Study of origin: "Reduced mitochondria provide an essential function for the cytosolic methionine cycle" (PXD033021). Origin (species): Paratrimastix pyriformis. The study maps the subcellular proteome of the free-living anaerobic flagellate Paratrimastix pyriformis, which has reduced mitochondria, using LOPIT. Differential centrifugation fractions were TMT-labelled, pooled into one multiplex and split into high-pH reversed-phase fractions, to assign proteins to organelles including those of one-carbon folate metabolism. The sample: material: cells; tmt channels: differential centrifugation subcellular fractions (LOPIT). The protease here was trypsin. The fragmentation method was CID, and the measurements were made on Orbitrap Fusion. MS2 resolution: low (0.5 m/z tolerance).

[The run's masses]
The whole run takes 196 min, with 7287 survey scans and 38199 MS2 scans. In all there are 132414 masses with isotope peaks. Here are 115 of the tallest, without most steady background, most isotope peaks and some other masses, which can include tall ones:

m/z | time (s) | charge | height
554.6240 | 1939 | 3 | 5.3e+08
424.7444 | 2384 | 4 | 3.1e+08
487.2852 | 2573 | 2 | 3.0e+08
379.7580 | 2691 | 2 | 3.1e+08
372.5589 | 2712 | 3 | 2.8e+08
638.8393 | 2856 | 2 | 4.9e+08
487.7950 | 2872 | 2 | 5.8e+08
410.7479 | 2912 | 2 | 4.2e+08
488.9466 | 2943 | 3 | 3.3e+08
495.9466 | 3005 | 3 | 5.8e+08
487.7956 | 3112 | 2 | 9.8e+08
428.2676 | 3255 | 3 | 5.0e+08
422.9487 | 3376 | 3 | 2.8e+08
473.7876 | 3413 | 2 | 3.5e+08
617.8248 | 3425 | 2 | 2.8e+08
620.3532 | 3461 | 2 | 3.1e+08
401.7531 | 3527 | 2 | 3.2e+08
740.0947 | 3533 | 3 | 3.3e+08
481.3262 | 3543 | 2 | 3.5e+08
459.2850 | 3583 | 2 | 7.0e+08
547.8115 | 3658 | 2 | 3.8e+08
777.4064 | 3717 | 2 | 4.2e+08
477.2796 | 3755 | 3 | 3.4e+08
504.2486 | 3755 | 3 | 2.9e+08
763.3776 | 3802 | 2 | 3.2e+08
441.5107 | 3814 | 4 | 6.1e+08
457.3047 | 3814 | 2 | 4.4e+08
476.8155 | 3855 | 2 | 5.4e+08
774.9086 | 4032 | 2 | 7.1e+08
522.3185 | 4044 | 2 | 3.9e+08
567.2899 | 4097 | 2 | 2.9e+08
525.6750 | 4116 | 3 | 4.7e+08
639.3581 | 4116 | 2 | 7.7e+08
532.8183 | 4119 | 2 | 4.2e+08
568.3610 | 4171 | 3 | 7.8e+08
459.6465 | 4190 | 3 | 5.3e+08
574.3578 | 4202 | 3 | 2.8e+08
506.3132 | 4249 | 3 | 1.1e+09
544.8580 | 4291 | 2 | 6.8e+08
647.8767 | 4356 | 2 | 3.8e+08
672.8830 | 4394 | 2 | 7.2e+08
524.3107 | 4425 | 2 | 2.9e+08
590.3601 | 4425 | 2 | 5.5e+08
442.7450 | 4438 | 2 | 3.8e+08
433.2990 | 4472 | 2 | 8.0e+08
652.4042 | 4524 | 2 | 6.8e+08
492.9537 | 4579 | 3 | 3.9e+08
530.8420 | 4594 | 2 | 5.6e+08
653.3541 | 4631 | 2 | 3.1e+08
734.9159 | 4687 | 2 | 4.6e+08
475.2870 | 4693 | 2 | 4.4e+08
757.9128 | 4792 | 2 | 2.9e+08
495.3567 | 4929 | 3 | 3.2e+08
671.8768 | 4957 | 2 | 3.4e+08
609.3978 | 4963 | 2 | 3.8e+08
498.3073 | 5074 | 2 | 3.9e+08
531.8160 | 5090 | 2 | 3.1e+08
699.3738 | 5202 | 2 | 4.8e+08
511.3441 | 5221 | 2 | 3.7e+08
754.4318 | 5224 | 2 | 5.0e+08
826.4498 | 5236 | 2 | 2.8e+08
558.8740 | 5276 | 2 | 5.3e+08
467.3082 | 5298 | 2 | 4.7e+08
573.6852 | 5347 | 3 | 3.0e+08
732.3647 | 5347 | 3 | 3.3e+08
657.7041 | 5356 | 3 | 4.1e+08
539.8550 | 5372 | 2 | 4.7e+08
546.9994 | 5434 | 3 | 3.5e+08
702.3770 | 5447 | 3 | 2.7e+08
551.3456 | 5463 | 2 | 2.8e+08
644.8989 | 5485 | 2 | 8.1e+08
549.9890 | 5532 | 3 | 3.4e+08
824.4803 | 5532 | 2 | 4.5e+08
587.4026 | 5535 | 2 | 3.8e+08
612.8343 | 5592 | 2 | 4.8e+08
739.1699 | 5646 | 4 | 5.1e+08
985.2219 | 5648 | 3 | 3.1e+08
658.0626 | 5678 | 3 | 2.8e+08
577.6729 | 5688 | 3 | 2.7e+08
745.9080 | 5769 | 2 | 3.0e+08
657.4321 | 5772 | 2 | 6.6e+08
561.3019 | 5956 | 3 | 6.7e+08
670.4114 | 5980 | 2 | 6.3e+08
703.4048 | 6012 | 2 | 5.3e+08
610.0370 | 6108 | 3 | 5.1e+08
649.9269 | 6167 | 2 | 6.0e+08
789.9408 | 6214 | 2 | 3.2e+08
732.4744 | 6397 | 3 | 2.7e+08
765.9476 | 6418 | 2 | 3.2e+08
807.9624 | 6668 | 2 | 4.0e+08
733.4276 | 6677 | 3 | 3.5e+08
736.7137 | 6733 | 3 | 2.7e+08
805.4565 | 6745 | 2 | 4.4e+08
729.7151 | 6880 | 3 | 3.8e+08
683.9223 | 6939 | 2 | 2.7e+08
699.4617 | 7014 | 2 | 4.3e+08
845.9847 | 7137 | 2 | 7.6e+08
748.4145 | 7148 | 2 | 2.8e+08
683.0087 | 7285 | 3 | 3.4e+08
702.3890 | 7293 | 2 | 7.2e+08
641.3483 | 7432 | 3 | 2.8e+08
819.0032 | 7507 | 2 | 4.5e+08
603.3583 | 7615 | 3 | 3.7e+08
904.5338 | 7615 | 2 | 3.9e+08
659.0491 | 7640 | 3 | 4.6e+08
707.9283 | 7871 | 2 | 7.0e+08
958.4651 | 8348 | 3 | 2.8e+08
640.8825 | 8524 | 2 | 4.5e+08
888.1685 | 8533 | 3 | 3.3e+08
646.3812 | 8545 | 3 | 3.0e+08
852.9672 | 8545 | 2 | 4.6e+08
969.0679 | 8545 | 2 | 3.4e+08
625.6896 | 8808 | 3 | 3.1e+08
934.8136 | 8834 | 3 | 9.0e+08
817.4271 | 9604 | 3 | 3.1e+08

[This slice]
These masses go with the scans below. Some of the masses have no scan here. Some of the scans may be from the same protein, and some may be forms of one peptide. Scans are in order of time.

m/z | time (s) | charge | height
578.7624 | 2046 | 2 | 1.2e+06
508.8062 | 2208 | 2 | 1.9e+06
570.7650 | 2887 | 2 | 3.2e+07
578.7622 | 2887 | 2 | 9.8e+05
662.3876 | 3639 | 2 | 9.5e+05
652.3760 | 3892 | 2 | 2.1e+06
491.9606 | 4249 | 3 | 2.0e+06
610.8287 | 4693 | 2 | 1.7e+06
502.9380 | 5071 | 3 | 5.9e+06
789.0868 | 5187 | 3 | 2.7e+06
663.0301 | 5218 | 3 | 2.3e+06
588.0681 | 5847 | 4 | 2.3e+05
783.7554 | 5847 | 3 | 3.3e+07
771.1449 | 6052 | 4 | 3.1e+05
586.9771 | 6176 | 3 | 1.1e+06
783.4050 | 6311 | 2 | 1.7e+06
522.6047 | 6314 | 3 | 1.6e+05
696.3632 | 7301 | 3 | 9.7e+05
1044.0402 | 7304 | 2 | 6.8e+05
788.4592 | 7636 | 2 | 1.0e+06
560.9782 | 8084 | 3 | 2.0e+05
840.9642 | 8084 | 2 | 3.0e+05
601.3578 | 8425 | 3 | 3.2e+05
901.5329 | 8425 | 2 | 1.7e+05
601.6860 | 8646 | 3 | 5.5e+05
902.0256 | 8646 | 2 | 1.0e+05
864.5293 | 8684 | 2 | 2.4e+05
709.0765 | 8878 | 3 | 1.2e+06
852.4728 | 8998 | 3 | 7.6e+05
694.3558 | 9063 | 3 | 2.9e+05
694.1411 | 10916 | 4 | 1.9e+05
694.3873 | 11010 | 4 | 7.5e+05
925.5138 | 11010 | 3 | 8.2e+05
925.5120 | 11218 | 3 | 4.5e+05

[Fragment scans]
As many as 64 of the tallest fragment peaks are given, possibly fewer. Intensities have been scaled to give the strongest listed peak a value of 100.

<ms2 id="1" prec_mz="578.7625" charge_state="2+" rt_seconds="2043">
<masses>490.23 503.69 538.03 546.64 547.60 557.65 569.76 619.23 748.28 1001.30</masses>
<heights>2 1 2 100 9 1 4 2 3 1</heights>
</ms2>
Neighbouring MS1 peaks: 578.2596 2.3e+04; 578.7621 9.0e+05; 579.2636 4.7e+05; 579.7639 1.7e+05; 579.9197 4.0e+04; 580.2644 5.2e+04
Proposed peptide: [TMT6plex]-MEEEM[Oxidation]SR
Confidence in the match: highly likely, 90%
Source protein: Acetyl-CoA synthetase (PAPYR_6378, A0ABQ8UIG0)
Peak assignments: 490.23 -> b2 | 538.03 -> y4 | 569.76 -> precursor-H2O^2 | 619.23 -> b3 | 748.28 -> b4

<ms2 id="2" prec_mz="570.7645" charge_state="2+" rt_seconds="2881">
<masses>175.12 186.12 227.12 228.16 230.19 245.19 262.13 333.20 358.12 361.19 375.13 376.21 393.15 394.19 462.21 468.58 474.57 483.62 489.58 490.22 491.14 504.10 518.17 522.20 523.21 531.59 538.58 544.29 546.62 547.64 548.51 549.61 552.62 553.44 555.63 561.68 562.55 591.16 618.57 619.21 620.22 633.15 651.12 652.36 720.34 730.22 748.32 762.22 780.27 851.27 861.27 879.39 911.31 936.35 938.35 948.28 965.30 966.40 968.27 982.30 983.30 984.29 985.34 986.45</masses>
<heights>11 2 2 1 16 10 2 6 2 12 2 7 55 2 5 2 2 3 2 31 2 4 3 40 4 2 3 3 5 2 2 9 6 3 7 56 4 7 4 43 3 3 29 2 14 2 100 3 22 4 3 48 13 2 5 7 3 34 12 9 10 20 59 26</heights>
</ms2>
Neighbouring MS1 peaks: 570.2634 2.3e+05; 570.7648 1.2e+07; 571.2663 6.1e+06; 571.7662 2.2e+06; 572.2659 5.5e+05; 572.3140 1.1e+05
Against scan 1, this peptide measures about 16.00 Da lighter. Recurring here: that scan's b2, b3 and b4. Moved by the same mass: that scan's y4 to 522.20.
Proposed peptide: [TMT6plex]-MEEEMSR
Confidence in the match: almost certain, 99%
Source protein: Acetyl-CoA synthetase (PAPYR_6378, A0ABQ8UIG0)
Peak assignments: 175.12 -> y1 | 245.19 -> y2-NH3 | 262.13 -> y2 | 333.20 -> a1 | 361.19 -> b1 | 375.13 -> y3-H2O | 376.21 -> y3-NH3 | 393.15 -> y3 | 394.19 -> y3 iso1 | 462.21 -> a2 | 490.22 -> b2 | 491.14 -> b2 iso1 | 504.10 -> y4-H2O | 522.20 -> y4 | 523.21 -> y4 iso1 | 561.68 -> precursor-H2O^2 | 619.21 -> b3 | 620.22 -> b3 iso1 | 633.15 -> y5-H2O | 651.12 -> y5 | 720.34 -> a4 | 748.32 -> b4 | 762.22 -> y6-H2O | 780.27 -> y6 | 861.27 -> b5-H2O | 879.39 -> b5 | 938.35 -> a6 | 948.28 -> b6-H2O | 966.40 -> b6

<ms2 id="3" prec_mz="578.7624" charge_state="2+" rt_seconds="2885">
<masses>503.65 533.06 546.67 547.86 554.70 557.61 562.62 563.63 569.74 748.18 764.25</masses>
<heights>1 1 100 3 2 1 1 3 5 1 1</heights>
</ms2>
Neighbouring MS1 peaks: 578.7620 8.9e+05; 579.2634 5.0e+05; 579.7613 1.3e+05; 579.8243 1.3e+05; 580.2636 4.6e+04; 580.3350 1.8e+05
Proposed peptide: [TMT6plex]-M[Oxidation]EEEMSR
Confidence in the match: about even, 40%
Alternative assignments: [TMT6plex]-MEEEM[Oxidation]SR (less likely, 20%)
The site of the modification is ambiguous.
Source protein: Acetyl-CoA synthetase (PAPYR_6378, A0ABQ8UIG0), if the peptide is right
Peak assignments, assuming the first: 569.74 -> precursor-H2O^2

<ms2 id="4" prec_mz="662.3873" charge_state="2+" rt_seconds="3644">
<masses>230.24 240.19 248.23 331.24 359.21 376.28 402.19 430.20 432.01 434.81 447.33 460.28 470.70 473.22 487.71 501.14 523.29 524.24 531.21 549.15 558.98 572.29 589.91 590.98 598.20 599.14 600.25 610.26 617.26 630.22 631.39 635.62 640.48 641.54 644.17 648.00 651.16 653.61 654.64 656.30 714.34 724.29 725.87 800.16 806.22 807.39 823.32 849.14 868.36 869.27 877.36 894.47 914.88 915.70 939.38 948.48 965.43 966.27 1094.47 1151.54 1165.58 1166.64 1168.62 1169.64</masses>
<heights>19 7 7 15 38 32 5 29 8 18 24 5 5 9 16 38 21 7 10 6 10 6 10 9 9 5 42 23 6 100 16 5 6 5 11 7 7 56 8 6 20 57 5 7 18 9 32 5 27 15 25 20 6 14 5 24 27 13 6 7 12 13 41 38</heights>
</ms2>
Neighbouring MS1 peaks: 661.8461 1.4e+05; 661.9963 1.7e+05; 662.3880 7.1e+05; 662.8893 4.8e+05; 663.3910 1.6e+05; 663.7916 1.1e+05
Proposed peptide: [TMT6plex]-EAAVNYAK[TMT6plex]
Confidence in the match: almost certain, 99%
Source protein: DNA polymerase (PAPYR_2300, A0ABQ8UT51)
Peak assignments: 331.24 -> a1 | 359.21 -> b1 | 376.28 -> y1 | 402.19 -> a2 | 430.20 -> b2 | 447.33 -> y2 | 473.22 -> a3 | 501.14 -> b3 | 572.29 -> a4 | 600.25 -> b4 | 610.26 -> y3 | 653.61 -> precursor-H2O^2 | 714.34 -> b5 | 724.29 -> y4 | 823.32 -> y5 | 877.36 -> b6 | 894.47 -> y6 | 948.48 -> b7 | 965.43 -> y7 | 966.27 -> y7 iso1

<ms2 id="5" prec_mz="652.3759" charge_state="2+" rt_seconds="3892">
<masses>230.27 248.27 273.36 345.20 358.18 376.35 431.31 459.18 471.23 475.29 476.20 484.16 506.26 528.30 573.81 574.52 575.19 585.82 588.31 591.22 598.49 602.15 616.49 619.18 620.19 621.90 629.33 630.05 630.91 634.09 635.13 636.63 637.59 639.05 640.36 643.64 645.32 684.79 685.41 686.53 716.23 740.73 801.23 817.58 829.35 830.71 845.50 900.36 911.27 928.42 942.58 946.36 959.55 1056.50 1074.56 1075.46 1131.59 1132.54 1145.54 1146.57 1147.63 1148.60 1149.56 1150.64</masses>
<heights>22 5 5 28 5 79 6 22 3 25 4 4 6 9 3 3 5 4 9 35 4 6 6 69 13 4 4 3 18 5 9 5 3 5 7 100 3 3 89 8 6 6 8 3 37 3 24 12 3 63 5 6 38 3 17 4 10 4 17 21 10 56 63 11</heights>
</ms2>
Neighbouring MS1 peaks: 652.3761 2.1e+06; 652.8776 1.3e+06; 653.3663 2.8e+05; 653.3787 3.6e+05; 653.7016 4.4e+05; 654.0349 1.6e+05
Proposed peptide: [TMT6plex]-DNC[Carbamidomethyl]PLVK[TMT6plex]
Confidence in the match: almost certain, 99%
Source protein: DNA polymerase (PAPYR_2300, A0ABQ8UT51)
Peak assignments: 345.20 -> b1 | 358.18 -> y1-H2O | 376.35 -> y1 | 431.31 -> a2 | 459.18 -> b2 | 475.29 -> y2 | 476.20 -> y2 iso1 | 588.31 -> y3 | 591.22 -> a3 | 602.15 -> b3-NH3 | 619.18 -> b3 | 620.19 -> b3 iso1 | 643.64 -> precursor-H2O^2 | 685.41 -> y4 | 686.53 -> y4 iso1 | 716.23 -> b4 | 829.35 -> b5 | 845.50 -> y5 | 928.42 -> b6 | 959.55 -> y6

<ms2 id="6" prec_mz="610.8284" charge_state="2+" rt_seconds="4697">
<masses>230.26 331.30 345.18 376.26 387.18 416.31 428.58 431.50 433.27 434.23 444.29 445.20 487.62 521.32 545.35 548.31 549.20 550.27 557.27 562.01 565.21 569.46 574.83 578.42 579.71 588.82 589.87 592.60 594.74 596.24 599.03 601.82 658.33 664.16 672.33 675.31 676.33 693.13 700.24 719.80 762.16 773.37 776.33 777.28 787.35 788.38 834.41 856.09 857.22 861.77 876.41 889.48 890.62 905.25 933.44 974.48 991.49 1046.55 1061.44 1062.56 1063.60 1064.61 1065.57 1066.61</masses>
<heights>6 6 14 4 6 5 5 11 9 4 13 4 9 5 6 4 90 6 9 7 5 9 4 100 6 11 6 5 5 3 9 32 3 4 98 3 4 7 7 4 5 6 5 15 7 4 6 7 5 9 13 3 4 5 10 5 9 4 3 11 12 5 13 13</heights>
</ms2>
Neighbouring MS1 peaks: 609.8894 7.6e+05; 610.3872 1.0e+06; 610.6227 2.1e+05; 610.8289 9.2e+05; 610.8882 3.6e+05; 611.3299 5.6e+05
Proposed peptide: [TMT6plex]-DVIDTC[Carbamidomethyl]LR
Confidence in the match: almost certain, 99%
Source protein: DNA polymerase (PAPYR_2300, A0ABQ8UT51)
Peak assignments: 345.18 -> b1 | 416.31 -> a2 | 444.29 -> b2 | 445.20 -> b2 iso1 | 549.20 -> y4 | 550.27 -> y4 iso1 | 557.27 -> b3 | 601.82 -> precursor-H2O^2 | 672.33 -> b4 | 773.37 -> b5 | 777.28 -> y6 | 876.41 -> y7 | 933.44 -> b6 | 1046.55 -> b7

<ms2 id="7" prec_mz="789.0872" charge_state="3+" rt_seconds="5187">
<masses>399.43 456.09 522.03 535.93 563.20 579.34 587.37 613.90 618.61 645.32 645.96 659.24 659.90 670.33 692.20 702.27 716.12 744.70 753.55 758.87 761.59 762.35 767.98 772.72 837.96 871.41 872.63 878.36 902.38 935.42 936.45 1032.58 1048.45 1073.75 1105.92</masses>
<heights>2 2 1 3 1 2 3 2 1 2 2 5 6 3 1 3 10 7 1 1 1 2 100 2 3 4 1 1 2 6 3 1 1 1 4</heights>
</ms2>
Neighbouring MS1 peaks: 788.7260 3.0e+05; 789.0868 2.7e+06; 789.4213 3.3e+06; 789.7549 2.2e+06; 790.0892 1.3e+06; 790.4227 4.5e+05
Proposed peptide: [TMT6plex]-K[TMT6plex]PILC[Carbamidomethyl]SC[Carbamidomethyl]IGGEEM[Oxidation]LGAR
Confidence in the match: almost certain, 99%
Source protein: Acetyl-CoA synthetase (PAPYR_6378, A0ABQ8UIG0)
Peak assignments: 456.09 -> b4^2 | 535.93 -> b5^2 | 587.37 -> b1 | 716.12 -> b8^2 | 744.70 -> b9^2 | 935.42 -> y9 | 936.45 -> y9 iso1

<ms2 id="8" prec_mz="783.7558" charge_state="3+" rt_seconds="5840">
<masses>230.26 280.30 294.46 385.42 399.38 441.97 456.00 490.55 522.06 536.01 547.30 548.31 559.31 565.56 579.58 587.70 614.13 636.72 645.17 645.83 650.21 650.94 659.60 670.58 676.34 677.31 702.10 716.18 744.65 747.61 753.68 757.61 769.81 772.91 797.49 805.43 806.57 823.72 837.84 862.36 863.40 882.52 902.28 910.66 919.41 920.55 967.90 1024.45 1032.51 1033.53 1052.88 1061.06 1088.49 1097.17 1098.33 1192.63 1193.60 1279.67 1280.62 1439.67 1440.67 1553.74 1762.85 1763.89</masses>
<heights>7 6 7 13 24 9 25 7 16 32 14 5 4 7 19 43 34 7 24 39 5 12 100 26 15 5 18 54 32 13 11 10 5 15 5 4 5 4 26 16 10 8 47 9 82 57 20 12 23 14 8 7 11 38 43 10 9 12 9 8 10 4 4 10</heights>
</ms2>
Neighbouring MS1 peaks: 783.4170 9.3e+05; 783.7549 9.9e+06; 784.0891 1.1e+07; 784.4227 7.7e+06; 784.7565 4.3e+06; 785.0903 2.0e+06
Against scan 7, the neutral mass is about 15.99 Da lighter. Recurring here: that scan's b4^2, b5^2, b8^2 and b9^2. Shifted by that mass: that scan's y9 to 919.41.
Proposed peptide: [TMT6plex]-K[TMT6plex]PILC[Carbamidomethyl]SC[Carbamidomethyl]IGGEEMLGAR
Confidence in the match: almost certain, 99%
Source protein: Acetyl-CoA synthetase (PAPYR_6378, A0ABQ8UIG0)
Peak assignments: 294.46 -> b1^2 | 399.38 -> b3^2 | 456.00 -> b4^2 | 536.01 -> b5^2 | 547.30 -> y5 | 548.31 -> y5 iso1 | 559.31 -> a1 | 579.58 -> b6^2 | 659.60 -> b7^2 | 676.34 -> y6 | 677.31 -> y6 iso1 | 716.18 -> b8^2 | 744.65 -> b9^2 | 772.91 -> b10^2 | 797.49 -> b3 | 805.43 -> y7 | 837.84 -> b11^2 | 862.36 -> y8 | 863.40 -> y8 iso1 | 902.28 -> b12^2 | 910.66 -> b4 | 919.41 -> y9 | 920.55 -> y9 iso1 | 967.90 -> b13^2 | 1024.45 -> b14^2 | 1032.51 -> y10 | 1033.53 -> y10 iso1 | 1052.88 -> b15^2 | 1088.49 -> b16^2 | 1192.63 -> y11 | 1193.60 -> y11 iso1 | 1279.67 -> y12 | 1280.62 -> y12 iso1 | 1439.67 -> y13 | 1762.85 -> y16

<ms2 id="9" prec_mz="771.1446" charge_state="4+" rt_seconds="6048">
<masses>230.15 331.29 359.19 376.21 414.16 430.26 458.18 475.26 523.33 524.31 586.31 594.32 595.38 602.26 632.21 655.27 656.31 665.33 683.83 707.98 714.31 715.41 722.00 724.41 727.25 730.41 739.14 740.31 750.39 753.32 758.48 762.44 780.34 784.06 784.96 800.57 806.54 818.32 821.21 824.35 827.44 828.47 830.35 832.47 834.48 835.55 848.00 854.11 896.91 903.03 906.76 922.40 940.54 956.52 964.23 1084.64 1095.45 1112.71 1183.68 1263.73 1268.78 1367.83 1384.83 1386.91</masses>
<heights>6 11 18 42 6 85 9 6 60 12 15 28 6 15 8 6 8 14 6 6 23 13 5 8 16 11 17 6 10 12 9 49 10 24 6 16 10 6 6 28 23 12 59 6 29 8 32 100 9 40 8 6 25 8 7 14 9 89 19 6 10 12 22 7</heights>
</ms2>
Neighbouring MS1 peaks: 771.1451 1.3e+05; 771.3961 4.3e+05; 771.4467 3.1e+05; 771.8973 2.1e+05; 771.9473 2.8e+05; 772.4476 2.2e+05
Proposed peptide: [TMT6plex]-TQAAAAAAVSHTGSLTGSDDM[Oxidation]LDAAFK[TMT6plex]
Confidence in the match: almost certain, 99%
Source protein: Acetyl-CoA synthetase (PAPYR_6378, A0ABQ8UIG0)
Peak assignments: 230.15 -> b2^2 | 331.29 -> b1 | 359.19 -> y1-NH3 | 376.21 -> y1 | 523.33 -> y2 | 524.31 -> y2 iso1 | 594.32 -> y3 | 595.38 -> y3 iso1 | 665.33 -> y4 | 683.83 -> b13^2 | 707.98 -> y11^2 | 727.25 -> b14^2 or y19-H2O^3 | 758.48 -> y12^2 | 762.44 -> y5-H2O | 780.34 -> y5 | 784.06 -> b15^2 | 834.48 -> b16^2 | 854.11 -> b17-H2O^2 | 906.76 -> b18^2 | 956.52 -> a9 | 964.23 -> b19^2 | 1095.45 -> b21^2

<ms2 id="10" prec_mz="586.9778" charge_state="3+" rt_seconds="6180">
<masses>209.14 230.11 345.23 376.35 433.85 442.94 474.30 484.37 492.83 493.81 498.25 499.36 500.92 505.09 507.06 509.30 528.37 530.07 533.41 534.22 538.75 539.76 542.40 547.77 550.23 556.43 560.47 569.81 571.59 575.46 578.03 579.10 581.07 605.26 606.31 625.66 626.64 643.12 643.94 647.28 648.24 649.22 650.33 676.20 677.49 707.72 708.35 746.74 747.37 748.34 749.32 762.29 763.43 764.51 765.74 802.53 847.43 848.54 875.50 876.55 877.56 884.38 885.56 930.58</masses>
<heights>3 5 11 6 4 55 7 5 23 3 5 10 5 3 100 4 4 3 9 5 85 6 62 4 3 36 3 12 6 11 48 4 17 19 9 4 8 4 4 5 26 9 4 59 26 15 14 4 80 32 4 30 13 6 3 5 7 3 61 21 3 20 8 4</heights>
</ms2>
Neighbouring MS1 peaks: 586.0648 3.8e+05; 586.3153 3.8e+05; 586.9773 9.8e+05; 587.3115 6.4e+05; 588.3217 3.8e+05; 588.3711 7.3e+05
Proposed peptide: [TMT6plex]-FGVDNLHAAMELGR
Confidence in the match: almost certain, 99%
Source protein: DNA polymerase (PAPYR_2300, A0ABQ8UT51)
Peak assignments: 345.23 -> y3 | 442.94 -> y8^2 | 474.30 -> y4 | 499.36 -> y9^2 | 507.06 -> b7^2 | 533.41 -> b3 or b8-H2O^2 | 542.40 -> b8^2 | 556.43 -> y10^2 | 578.03 -> b9^2 | 581.07 -> precursor-H2O^3 | 605.26 -> y5 | 606.31 -> y5 iso1 | 648.24 -> b4 | 649.22 -> b4 iso1 | 676.20 -> y6 | 707.72 -> b11^2 | 747.37 -> y7 | 748.34 -> y7 iso1 | 762.29 -> b5 | 763.43 -> b5 iso1 | 875.50 -> b6 | 876.55 -> b6 iso1 | 884.38 -> y8 | 885.56 -> y8 iso1

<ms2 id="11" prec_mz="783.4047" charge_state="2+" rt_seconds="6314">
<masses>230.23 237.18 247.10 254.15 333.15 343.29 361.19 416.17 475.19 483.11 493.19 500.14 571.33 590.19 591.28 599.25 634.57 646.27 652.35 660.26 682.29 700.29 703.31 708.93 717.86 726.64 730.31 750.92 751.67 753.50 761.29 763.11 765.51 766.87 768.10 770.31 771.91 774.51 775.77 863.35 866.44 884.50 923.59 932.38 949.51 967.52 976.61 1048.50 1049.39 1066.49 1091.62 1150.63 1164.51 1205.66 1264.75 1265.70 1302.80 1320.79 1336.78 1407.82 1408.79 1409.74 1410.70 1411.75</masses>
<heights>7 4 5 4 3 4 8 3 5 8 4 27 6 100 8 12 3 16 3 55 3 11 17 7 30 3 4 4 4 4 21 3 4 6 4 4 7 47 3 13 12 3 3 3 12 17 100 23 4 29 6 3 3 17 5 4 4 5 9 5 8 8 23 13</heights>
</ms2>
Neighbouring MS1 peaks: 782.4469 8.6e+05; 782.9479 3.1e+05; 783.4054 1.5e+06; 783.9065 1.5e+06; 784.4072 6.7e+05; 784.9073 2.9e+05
Proposed peptide: [TMT6plex]-MNDLYTVPRPM
Confidence in the match: almost certain, 99%
Source protein: Acetyl-CoA synthetase (PAPYR_6378, A0ABQ8UIG0)
Peak assignments: 247.10 -> y2 | 333.15 -> a1 | 361.19 -> b1 | 475.19 -> b2 | 483.11 -> y4-NH3 | 500.14 -> y4 | 590.19 -> b3 | 591.28 -> b3 iso1 | 599.25 -> y5 | 660.26 -> b9^2 | 682.29 -> y6-H2O | 700.29 -> y6 | 703.31 -> b4 | 774.51 -> precursor-H2O^2 | 863.35 -> y7 | 866.44 -> b5 | 949.51 -> b6-H2O | 967.52 -> b6 | 976.61 -> y8 | 1048.50 -> b7-H2O | 1066.49 -> b7 | 1091.62 -> y9 | 1205.66 -> y10

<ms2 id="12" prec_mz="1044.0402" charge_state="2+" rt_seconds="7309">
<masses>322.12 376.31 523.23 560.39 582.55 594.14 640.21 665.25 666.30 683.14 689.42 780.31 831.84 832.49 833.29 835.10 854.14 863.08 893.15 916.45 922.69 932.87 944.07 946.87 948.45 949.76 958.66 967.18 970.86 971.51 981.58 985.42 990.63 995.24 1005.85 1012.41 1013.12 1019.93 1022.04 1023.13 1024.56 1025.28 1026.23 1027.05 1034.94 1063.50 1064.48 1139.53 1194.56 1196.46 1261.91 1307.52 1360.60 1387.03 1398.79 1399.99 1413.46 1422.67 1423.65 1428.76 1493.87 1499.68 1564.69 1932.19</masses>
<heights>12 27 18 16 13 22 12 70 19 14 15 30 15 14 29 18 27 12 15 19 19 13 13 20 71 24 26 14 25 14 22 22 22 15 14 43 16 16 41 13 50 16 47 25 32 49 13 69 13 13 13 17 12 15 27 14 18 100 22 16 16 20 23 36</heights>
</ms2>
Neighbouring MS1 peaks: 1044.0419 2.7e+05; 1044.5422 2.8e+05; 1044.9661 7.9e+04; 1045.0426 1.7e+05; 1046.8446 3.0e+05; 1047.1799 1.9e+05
Against scan 9, this peptide measures about 994.48 Da lighter. Shared peaks include that scan's y1, y2, y3, y4 and y5.
Proposed peptide: [TMT6plex]-TGSLTGSDDMLDAAFK[TMT6plex]
Confidence in the match: almost certain, 99%
Source protein: Acetyl-CoA synthetase (PAPYR_6378, A0ABQ8UIG0)
Peak assignments: 376.31 -> y1 | 523.23 -> y2 | 560.39 -> a4 | 594.14 -> y3 | 665.25 -> y4 | 666.30 -> y4 iso1 | 689.42 -> b5 | 780.31 -> y5 | 833.29 -> b7 | 948.45 -> b8 | 1024.56 -> y7 | 1034.94 -> precursor-H2O^2 | 1063.50 -> b9 | 1064.48 -> b9 iso1 | 1139.53 -> y8 | 1194.56 -> b10 | 1307.52 -> b11 | 1398.79 -> y11 | 1399.99 -> y11 iso1 | 1422.67 -> b12 | 1423.65 -> b12 iso1 | 1493.87 -> b13 | 1499.68 -> y12 | 1564.69 -> b14

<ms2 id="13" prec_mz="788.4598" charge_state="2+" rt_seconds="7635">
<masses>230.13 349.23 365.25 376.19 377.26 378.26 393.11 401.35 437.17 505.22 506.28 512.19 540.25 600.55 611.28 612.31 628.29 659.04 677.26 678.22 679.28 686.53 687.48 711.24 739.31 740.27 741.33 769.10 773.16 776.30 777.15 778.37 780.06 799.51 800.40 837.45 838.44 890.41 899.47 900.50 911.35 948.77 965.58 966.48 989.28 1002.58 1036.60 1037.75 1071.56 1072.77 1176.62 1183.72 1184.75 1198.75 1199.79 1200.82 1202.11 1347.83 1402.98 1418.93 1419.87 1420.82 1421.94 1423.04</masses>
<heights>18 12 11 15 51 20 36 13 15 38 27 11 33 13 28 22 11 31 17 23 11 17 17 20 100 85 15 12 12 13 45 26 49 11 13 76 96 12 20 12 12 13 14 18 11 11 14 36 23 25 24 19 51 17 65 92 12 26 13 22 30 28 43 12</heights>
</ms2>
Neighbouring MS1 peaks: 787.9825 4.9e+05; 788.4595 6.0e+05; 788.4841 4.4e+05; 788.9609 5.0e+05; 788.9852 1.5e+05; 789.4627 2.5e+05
Proposed peptide: [TMT6plex]-YFAQPPIELLR
Confidence in the match: almost certain, 99%
Source protein: Dynein heavy chain 1 (PAPYR_2509, A0ABQ8UPG8)
Peak assignments: 365.25 -> a1 | 393.11 -> b1 | 401.35 -> y3 | 512.19 -> a2 or y4-H2O | 540.25 -> b2 | 611.28 -> b3 | 711.24 -> a4 | 739.31 -> b4 | 837.45 -> y7 | 965.58 -> y8 | 1036.60 -> y9 | 1183.72 -> y10

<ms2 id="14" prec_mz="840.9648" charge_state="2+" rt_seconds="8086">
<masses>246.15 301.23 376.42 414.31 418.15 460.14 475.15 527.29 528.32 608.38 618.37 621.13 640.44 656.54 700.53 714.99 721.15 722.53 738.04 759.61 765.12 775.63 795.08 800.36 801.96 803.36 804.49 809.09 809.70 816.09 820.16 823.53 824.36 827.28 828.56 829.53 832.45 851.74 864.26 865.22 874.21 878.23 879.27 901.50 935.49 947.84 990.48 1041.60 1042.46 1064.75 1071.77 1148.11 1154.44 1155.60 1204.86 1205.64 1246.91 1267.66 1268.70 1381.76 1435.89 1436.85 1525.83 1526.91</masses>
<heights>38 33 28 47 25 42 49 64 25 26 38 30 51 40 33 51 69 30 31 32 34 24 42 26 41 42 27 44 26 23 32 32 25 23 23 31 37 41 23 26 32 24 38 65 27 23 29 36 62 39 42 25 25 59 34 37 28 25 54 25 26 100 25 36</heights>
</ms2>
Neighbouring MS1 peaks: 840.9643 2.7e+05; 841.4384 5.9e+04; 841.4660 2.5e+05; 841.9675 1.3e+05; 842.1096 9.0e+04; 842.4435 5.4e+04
Proposed peptide: [TMT6plex]-AILIYMETVGDAR
Confidence in the match: almost certain, 99%
Source protein: Acetyl-CoA synthetase (PAPYR_6378, A0ABQ8UIG0)
Peak assignments: 246.15 -> y2 | 301.23 -> b1 | 414.31 -> b2 | 418.15 -> y4 | 527.29 -> b3 | 528.32 -> b3 iso1 | 618.37 -> y6 | 640.44 -> b4 | 775.63 -> a5 | 1041.60 -> y9 | 1154.44 -> y10 | 1267.66 -> y11 | 1435.89 -> b11

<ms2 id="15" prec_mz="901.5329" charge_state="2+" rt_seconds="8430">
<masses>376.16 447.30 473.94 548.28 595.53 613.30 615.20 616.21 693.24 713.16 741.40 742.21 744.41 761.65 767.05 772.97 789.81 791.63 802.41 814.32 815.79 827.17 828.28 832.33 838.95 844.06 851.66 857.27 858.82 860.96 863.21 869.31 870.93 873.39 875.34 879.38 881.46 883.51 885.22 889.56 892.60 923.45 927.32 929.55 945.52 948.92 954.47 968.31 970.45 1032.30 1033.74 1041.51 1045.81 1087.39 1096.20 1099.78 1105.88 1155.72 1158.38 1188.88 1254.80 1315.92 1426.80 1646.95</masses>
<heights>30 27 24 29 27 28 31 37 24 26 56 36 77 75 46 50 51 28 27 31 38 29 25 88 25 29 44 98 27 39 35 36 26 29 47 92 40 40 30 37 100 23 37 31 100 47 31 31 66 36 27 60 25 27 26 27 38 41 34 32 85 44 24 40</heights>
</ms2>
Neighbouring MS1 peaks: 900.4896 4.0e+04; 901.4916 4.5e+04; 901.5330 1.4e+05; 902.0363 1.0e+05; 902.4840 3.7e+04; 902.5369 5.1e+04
Proposed peptide: [TMT6plex]-AWEQILANVTAK[TMT6plex]
Confidence in the match: almost certain, 99%
Source protein: Acetyl-CoA synthetase (PAPYR_6378, A0ABQ8UIG0)
Peak assignments: 376.16 -> y1 | 447.30 -> y2 | 548.28 -> y3 | 616.21 -> b3 | 744.41 -> b4 | 761.65 -> y5 | 832.33 -> y6 | 857.27 -> b5 | 892.60 -> precursor-H2O^2 | 945.52 -> y7 | 970.45 -> b6 | 1041.51 -> b7 | 1155.72 -> b8 | 1254.80 -> b9 | 1315.92 -> y10 | 1426.80 -> b11

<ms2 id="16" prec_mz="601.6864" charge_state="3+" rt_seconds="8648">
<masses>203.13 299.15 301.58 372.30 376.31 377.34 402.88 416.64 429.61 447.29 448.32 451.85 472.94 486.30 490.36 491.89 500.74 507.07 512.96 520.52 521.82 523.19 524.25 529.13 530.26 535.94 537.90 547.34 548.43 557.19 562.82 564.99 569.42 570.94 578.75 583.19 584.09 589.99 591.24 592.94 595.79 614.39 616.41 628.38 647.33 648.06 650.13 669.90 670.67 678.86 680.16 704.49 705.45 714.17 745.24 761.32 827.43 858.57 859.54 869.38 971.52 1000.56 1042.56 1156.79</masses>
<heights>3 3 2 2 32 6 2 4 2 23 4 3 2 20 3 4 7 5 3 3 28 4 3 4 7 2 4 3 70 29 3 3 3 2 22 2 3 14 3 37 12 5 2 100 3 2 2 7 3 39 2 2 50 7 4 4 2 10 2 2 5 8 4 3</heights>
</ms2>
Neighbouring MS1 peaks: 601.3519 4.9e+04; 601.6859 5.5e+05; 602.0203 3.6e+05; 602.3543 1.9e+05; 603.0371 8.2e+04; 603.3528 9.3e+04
Relative to scan 15, the neutral mass is about 0.99 Da heavier. Recurring here: scan 15's b3, y1, y2 and y3.
Proposed peptide: [TMT6plex]-AWEQ[Deamidated]ILANVTAK[TMT6plex]
Confidence in the match: almost certain, 98%
Source protein: Acetyl-CoA synthetase (PAPYR_6378, A0ABQ8UIG0)
Peak assignments: 376.31 -> y1 | 377.34 -> y1 iso1 | 447.29 -> y2 | 448.32 -> y2 iso1 | 486.30 -> b6^2 | 521.82 -> b7^2 | 548.43 -> y3 | 578.75 -> b8^2 | 595.79 -> precursor-H2O^3 | 616.41 -> b3 | 628.38 -> b9^2 | 669.90 -> b10-H2O^2 | 678.86 -> b10^2 | 705.45 -> b11-H2O^2 | 858.57 -> b5 | 859.54 -> b5 iso1 | 971.52 -> b6 | 1042.56 -> b7 | 1156.79 -> b8

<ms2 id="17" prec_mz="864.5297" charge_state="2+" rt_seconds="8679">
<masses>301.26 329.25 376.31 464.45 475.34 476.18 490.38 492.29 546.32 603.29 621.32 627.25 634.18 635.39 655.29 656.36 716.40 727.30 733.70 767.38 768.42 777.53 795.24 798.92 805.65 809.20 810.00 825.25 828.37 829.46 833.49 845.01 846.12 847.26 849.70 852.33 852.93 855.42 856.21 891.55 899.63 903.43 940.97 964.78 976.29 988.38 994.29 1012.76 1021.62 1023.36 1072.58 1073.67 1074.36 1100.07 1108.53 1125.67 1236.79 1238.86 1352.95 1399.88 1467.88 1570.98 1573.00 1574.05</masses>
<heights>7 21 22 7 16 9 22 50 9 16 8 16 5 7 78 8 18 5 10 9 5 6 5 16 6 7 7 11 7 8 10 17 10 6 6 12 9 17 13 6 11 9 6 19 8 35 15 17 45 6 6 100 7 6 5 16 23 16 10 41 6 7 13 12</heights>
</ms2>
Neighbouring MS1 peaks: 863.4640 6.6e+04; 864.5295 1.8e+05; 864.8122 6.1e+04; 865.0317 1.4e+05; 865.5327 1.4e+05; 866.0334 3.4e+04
Proposed peptide: [TMT6plex]-VYYPFLLINK[TMT6plex]
Confidence in the match: almost certain, 99%
Source protein: DNA polymerase (PAPYR_2300, A0ABQ8UT51)
Peak assignments: 301.26 -> a1 | 329.25 -> b1 | 376.31 -> y1 | 464.45 -> a2 | 475.34 -> b2-NH3 | 490.38 -> y2 | 492.29 -> b2 | 603.29 -> y3 | 627.25 -> a3 | 655.29 -> b3 | 656.36 -> b3 iso1 | 716.40 -> y4 | 829.46 -> y5 | 855.42 -> precursor-H2O^2 | 899.63 -> b5 | 1073.67 -> y7 | 1125.67 -> b7 | 1236.79 -> y8 | 1238.86 -> b8 | 1399.88 -> y9

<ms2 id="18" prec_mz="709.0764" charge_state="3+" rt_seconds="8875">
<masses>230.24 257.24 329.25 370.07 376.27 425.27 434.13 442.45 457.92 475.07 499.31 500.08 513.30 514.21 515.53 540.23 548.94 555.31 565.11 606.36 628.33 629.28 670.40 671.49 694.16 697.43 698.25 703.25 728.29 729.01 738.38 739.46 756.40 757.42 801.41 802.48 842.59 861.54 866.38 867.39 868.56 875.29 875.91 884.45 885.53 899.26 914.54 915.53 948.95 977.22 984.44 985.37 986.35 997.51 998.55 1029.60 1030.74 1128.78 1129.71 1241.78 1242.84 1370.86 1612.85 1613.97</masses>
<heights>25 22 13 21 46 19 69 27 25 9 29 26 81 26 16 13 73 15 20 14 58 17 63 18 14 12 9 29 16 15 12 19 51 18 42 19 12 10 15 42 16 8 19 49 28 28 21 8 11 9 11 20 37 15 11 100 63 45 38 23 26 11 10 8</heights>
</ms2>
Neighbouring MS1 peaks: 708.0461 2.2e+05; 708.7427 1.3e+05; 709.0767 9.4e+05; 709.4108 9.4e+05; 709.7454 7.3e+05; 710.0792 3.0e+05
Proposed peptide: [TMT6plex]-VLIDMLDVIQQDHK[TMT6plex]
Confidence in the match: almost certain, 99%
Source protein: DNA polymerase (PAPYR_2300, A0ABQ8UT51)
Peak assignments: 257.24 -> y2^2 | 329.25 -> b1 | 376.27 -> y1 | 442.45 -> b2 or y9^3 | 457.92 -> b6^2 | 499.31 -> y6^2 | 513.30 -> y2 | 514.21 -> y2 iso1 | 515.53 -> b7^2 | 548.94 -> y7^2 | 555.31 -> b3 | 565.11 -> b8^2 | 606.36 -> y8^2 | 628.33 -> y3 | 629.28 -> y3 iso1 | 670.40 -> b4 | 671.49 -> b4 iso1 | 703.25 -> precursor-H2O^3 | 728.29 -> y10^2 | 738.38 -> y4-H2O | 739.46 -> y4-NH3 | 756.40 -> y4 | 757.42 -> y4 iso1 | 801.41 -> b5 | 802.48 -> b5 iso1 | 842.59 -> y12^2 | 866.38 -> y5-H2O or b13-H2O^2 | 867.39 -> y5-NH3 | 868.56 -> y5-NH3 iso1 | 875.91 -> b13^2 | 884.45 -> y5 | 885.53 -> y5 iso1 | 899.26 -> y13^2 | 914.54 -> b6 | 915.53 -> b6 iso1 | 997.51 -> y6 | 998.55 -> y6 iso1 | 1029.60 -> b7 | 1030.74 -> b7 iso1 | 1128.78 -> b8 | 1129.71 -> b8 iso1 | 1241.78 -> b9 | 1612.85 -> b12 | 1613.97 -> b12 iso1

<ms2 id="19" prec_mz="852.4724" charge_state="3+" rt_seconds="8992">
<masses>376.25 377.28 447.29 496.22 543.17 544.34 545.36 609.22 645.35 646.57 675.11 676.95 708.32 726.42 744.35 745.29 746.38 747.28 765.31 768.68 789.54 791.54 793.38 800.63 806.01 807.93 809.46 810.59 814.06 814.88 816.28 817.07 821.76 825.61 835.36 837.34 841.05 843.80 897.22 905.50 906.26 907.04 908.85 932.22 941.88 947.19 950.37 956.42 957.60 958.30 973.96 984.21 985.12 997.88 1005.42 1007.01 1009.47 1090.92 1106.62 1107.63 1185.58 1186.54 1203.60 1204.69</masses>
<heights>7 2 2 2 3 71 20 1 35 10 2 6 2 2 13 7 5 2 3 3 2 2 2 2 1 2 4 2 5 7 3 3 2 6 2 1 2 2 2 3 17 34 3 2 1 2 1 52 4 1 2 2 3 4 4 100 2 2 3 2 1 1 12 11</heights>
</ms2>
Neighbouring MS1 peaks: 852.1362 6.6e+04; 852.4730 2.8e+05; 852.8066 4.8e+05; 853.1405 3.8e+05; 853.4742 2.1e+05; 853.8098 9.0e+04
Proposed peptide: AYPTLEAC[Carbamidomethyl]PTVPDLVAIVTPAK[TMT6plex]
Confidence in the match: almost certain, 99%
Source protein: Acetyl-CoA synthetase (PAPYR_6378, A0ABQ8UIG0)
Peak assignments: 376.25 -> y1 | 377.28 -> y1 iso1 | 544.34 -> y3 | 545.36 -> y3 iso1 | 645.35 -> y4 | 676.95 -> y11^2 | 708.32 -> b13^2 | 744.35 -> y5 | 745.29 -> y5 iso1 | 746.38 -> b7 | 747.28 -> b7 iso1 | 825.61 -> y14^2 | 841.05 -> b16-H2O^2 | 905.50 -> y15^2 | 906.26 -> b8 or b17^2 | 956.42 -> b18^2 | 1007.01 -> b19^2 | 1203.60 -> b11 | 1204.69 -> b11 iso1

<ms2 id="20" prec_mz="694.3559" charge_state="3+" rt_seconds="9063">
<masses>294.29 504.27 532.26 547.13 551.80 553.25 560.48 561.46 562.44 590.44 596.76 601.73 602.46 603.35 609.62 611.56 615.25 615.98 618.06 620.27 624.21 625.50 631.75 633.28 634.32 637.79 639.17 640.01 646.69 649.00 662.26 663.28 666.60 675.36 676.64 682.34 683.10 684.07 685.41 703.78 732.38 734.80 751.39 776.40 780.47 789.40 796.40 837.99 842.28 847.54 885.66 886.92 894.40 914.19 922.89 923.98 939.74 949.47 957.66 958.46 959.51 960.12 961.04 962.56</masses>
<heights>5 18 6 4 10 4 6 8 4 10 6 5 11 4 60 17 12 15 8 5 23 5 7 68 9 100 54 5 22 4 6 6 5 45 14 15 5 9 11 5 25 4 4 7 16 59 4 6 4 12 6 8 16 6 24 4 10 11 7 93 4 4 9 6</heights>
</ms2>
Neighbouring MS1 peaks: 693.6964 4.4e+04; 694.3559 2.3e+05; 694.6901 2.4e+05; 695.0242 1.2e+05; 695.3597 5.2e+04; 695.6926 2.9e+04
Proposed peptide: not identified

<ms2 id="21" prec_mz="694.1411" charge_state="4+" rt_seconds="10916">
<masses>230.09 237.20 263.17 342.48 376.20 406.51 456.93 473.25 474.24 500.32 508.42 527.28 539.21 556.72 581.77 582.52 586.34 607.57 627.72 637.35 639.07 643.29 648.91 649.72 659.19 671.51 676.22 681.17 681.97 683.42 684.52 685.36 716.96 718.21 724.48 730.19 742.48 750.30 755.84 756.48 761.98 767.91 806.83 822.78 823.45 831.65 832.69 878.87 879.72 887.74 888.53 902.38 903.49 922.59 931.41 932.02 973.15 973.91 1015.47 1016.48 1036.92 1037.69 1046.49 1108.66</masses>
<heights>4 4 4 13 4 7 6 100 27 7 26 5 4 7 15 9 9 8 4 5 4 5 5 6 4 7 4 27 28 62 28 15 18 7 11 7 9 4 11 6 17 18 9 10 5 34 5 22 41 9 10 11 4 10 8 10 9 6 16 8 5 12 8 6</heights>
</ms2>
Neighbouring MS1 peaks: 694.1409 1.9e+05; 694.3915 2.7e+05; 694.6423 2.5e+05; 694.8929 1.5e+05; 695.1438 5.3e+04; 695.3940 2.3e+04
Proposed peptide: [TMT6plex]-VDTIDELFQAAQTLSTQPLPK[TMT6plex]
Confidence in the match: almost certain, 99%
Source protein: Acetyl-CoA synthetase (PAPYR_6378, A0ABQ8UIG0)
Peak assignments: 237.20 -> y2^2 | 342.48 -> y4^2 | 376.20 -> y1 | 456.93 -> y6^2 | 473.25 -> y2 | 474.24 -> y2 iso1 | 500.32 -> y7^2 | 508.42 -> b7^2 | 527.28 -> b3-H2O | 586.34 -> y3 | 607.57 -> y9^2 | 671.51 -> y10^2 | 681.17 -> b10^2 | 683.42 -> y4 | 684.52 -> y4 iso1 | 716.96 -> b11^2 | 742.48 -> y12^2 | 806.83 -> y13^2 | 831.65 -> b13^2 | 878.87 -> b14-H2O^2 | 879.72 -> y14^2 | 887.74 -> b14^2 | 902.38 -> b6 | 903.49 -> b6 iso1 | 922.59 -> b15-H2O^2 | 931.41 -> b15^2 | 973.15 -> b16-H2O^2 | 1015.47 -> b7 | 1016.48 -> b7 iso1 | 1046.49 -> b17^2

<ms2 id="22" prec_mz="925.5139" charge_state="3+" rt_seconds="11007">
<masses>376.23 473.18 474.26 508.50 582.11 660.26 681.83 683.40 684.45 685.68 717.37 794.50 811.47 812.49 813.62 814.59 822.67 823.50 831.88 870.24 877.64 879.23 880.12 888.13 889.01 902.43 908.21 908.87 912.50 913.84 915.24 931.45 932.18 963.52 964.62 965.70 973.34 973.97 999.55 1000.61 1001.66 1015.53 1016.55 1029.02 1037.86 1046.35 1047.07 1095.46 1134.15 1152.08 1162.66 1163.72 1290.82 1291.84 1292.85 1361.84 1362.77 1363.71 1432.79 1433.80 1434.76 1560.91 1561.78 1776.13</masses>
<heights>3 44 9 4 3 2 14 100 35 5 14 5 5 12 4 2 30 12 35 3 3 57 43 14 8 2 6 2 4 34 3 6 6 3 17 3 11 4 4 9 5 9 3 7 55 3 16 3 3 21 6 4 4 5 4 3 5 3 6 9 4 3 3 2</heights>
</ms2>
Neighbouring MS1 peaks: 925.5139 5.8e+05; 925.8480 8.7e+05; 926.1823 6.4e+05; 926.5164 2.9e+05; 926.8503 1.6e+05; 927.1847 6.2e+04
Relative to scan 21, the neutral mass is about 0.98 Da heavier. Shared peaks include that scan's b6, b7, b11^2, b13^2, b14^2, y1, y2 and y4.
Proposed peptide: [TMT6plex]-VDTIDELFQ[Deamidated]AAQTLSTQPLPK[TMT6plex]
Confidence in the match: highly likely, 85%
Source protein: Acetyl-CoA synthetase (PAPYR_6378, A0ABQ8UIG0)
Peak assignments: 376.23 -> y1 | 473.18 -> y2 | 474.26 -> y2 iso1 | 681.83 -> b10^2 | 683.40 -> y4 | 684.45 -> y4 iso1 | 717.37 -> b11^2 | 794.50 -> y5-NH3 | 811.47 -> y5 | 831.88 -> b13^2 | 879.23 -> b14-H2O^2 | 888.13 -> b14^2 | 902.43 -> b6 | 912.50 -> y6 | 932.18 -> b15^2 | 973.34 -> b16-H2O^2 | 999.55 -> y7 | 1015.53 -> b7 | 1016.55 -> b7 iso1 | 1037.86 -> b17-H2O^2 | 1152.08 -> b19^2 | 1162.66 -> b8 | 1163.72 -> b8 iso1 | 1362.77 -> b10 | 1363.71 -> b10 iso1 | 1433.80 -> b11 | 1434.76 -> b11 iso1

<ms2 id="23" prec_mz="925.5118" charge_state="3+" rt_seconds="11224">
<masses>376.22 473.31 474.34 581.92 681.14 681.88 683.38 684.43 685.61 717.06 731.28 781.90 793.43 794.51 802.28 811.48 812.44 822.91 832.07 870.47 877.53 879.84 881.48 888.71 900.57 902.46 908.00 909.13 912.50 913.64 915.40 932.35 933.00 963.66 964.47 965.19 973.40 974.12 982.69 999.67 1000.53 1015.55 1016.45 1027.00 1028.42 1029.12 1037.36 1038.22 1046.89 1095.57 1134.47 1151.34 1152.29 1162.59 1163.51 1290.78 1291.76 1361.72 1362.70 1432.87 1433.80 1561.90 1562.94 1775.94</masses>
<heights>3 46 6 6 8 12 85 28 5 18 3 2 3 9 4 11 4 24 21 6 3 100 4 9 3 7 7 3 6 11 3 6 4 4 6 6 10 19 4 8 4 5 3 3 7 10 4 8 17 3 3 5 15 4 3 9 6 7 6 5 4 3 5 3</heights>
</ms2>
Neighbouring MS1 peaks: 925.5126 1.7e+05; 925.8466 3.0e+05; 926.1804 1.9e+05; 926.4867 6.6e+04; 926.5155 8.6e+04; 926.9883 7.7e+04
The same precursor as scan 22, but 4 min later. Shared peaks include scan 22's b11^2, b13^2, y1, y2, y4, y5, y6 and y7.
Proposed peptide: [TMT6plex]-VDTIDELFQ[Deamidated]AAQTLSTQPLPK[TMT6plex]
Confidence in the match: more likely than not, 75%
Alternative assignments: [TMT6plex]-VDTIDELFQAAQ[Deamidated]TLSTQPLPK[TMT6plex] (less likely, 20%)
The site of the modification is ambiguous.
Source protein: Acetyl-CoA synthetase (PAPYR_6378, A0ABQ8UIG0)
Peak assignments, assuming the first: 376.22 -> y1 | 473.31 -> y2 | 474.34 -> y2 iso1 | 681.88 -> b10^2 | 683.38 -> y4 | 684.43 -> y4 iso1 | 717.06 -> b11^2 | 793.43 -> y5-H2O | 794.51 -> y5-NH3 | 811.48 -> y5 | 812.44 -> y5 iso1 | 822.91 -> b13-H2O^2 | 832.07 -> b13^2 | 888.71 -> b14^2 | 902.46 -> b6 | 912.50 -> y6 | 973.40 -> b16-H2O^2 | 999.67 -> y7 | 1000.53 -> y7 iso1 | 1015.55 -> b7 | 1016.45 -> b7 iso1 | 1046.89 -> b17^2 | 1162.59 -> b8 | 1163.51 -> b8 iso1 | 1362.70 -> b10 | 1561.90 -> b12 | 1775.94 -> b14

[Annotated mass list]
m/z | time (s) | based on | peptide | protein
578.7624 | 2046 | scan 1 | [TMT6plex]-MEEEM[Oxidation]SR | Acetyl-CoA synthetase (A0ABQ8UIG0)
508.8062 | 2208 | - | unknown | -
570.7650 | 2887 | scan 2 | [TMT6plex]-MEEEMSR | Acetyl-CoA synthetase (A0ABQ8UIG0)
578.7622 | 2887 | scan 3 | [TMT6plex]-M[Oxidation]EEEMSR (only a guess) | Acetyl-CoA synthetase (A0ABQ8UIG0), if the peptide is right
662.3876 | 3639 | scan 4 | [TMT6plex]-EAAVNYAK[TMT6plex] | DNA polymerase (A0ABQ8UT51)
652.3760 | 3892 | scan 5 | [TMT6plex]-DNC[Carbamidomethyl]PLVK[TMT6plex] | DNA polymerase (A0ABQ8UT51)
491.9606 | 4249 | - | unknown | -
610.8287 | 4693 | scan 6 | [TMT6plex]-DVIDTC[Carbamidomethyl]LR | DNA polymerase (A0ABQ8UT51)
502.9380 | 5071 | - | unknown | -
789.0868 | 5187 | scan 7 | [TMT6plex]-K[TMT6plex]PILC[Carbamidomethyl]SC[Carbamidomethyl]IGGEEM[Oxidation]LGAR | Acetyl-CoA synthetase (A0ABQ8UIG0)
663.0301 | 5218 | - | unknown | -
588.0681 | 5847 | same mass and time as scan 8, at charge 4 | [TMT6plex]-K[TMT6plex]PILC[Carbamidomethyl]SC[Carbamidomethyl]IGGEEMLGAR | Acetyl-CoA synthetase (A0ABQ8UIG0)
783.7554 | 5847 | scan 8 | [TMT6plex]-K[TMT6plex]PILC[Carbamidomethyl]SC[Carbamidomethyl]IGGEEMLGAR | Acetyl-CoA synthetase (A0ABQ8UIG0)
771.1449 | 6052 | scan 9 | [TMT6plex]-TQAAAAAAVSHTGSLTGSDDM[Oxidation]LDAAFK[TMT6plex] | Acetyl-CoA synthetase (A0ABQ8UIG0)
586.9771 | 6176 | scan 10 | [TMT6plex]-FGVDNLHAAMELGR | DNA polymerase (A0ABQ8UT51)
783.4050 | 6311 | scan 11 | [TMT6plex]-MNDLYTVPRPM | Acetyl-CoA synthetase (A0ABQ8UIG0)
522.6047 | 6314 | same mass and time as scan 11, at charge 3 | [TMT6plex]-MNDLYTVPRPM | Acetyl-CoA synthetase (A0ABQ8UIG0)
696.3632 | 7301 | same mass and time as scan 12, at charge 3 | [TMT6plex]-TGSLTGSDDMLDAAFK[TMT6plex] | Acetyl-CoA synthetase (A0ABQ8UIG0)
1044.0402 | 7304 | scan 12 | [TMT6plex]-TGSLTGSDDMLDAAFK[TMT6plex] | Acetyl-CoA synthetase (A0ABQ8UIG0)
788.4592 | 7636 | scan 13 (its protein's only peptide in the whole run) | [TMT6plex]-YFAQPPIELLR | Dynein heavy chain 1 (A0ABQ8UPG8) (rests on one peptide)
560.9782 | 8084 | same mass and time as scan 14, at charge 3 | [TMT6plex]-AILIYMETVGDAR | Acetyl-CoA synthetase (A0ABQ8UIG0)
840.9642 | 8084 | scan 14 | [TMT6plex]-AILIYMETVGDAR | Acetyl-CoA synthetase (A0ABQ8UIG0)
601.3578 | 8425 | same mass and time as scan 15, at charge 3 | [TMT6plex]-AWEQILANVTAK[TMT6plex] | Acetyl-CoA synthetase (A0ABQ8UIG0)
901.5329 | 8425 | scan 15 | [TMT6plex]-AWEQILANVTAK[TMT6plex] | Acetyl-CoA synthetase (A0ABQ8UIG0)
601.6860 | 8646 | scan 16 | [TMT6plex]-AWEQ[Deamidated]ILANVTAK[TMT6plex] | Acetyl-CoA synthetase (A0ABQ8UIG0)
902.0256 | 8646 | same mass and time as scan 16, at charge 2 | [TMT6plex]-AWEQ[Deamidated]ILANVTAK[TMT6plex] | Acetyl-CoA synthetase (A0ABQ8UIG0)
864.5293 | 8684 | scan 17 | [TMT6plex]-VYYPFLLINK[TMT6plex] | DNA polymerase (A0ABQ8UT51)
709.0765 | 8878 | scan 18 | [TMT6plex]-VLIDMLDVIQQDHK[TMT6plex] | DNA polymerase (A0ABQ8UT51)
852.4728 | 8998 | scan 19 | AYPTLEAC[Carbamidomethyl]PTVPDLVAIVTPAK[TMT6plex] | Acetyl-CoA synthetase (A0ABQ8UIG0)
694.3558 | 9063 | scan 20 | unknown | -
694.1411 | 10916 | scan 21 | [TMT6plex]-VDTIDELFQAAQTLSTQPLPK[TMT6plex] | Acetyl-CoA synthetase (A0ABQ8UIG0)
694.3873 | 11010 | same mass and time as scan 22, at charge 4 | [TMT6plex]-VDTIDELFQ[Deamidated]AAQTLSTQPLPK[TMT6plex] | Acetyl-CoA synthetase (A0ABQ8UIG0)
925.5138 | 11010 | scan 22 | [TMT6plex]-VDTIDELFQ[Deamidated]AAQTLSTQPLPK[TMT6plex] | Acetyl-CoA synthetase (A0ABQ8UIG0)
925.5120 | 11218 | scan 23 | [TMT6plex]-VDTIDELFQ[Deamidated]AAQTLSTQPLPK[TMT6plex] (site uncertain) | Acetyl-CoA synthetase (A0ABQ8UIG0)

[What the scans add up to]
- Scans 1, 2, 7, 8, 9, 11, 12, 14, 15, 16, 19, 21, 22 and 23: 9 peptides of Acetyl-CoA synthetase (PAPYR_6378, A0ABQ8UIG0). These scans cover residues 58-79, 113-119, 212-224, 247-273, 280-300, 408-424, 455-465 and 564-575 of its 901 residues. Scan 3 may belong here too.
- Scans 4, 5, 6, 10, 17 and 18: 6 peptides of DNA polymerase (PAPYR_2300, A0ABQ8UT51). These scans cover residues 434-447, 741-754, 775-784, 812-826 and 835-842 of its 1203 residues.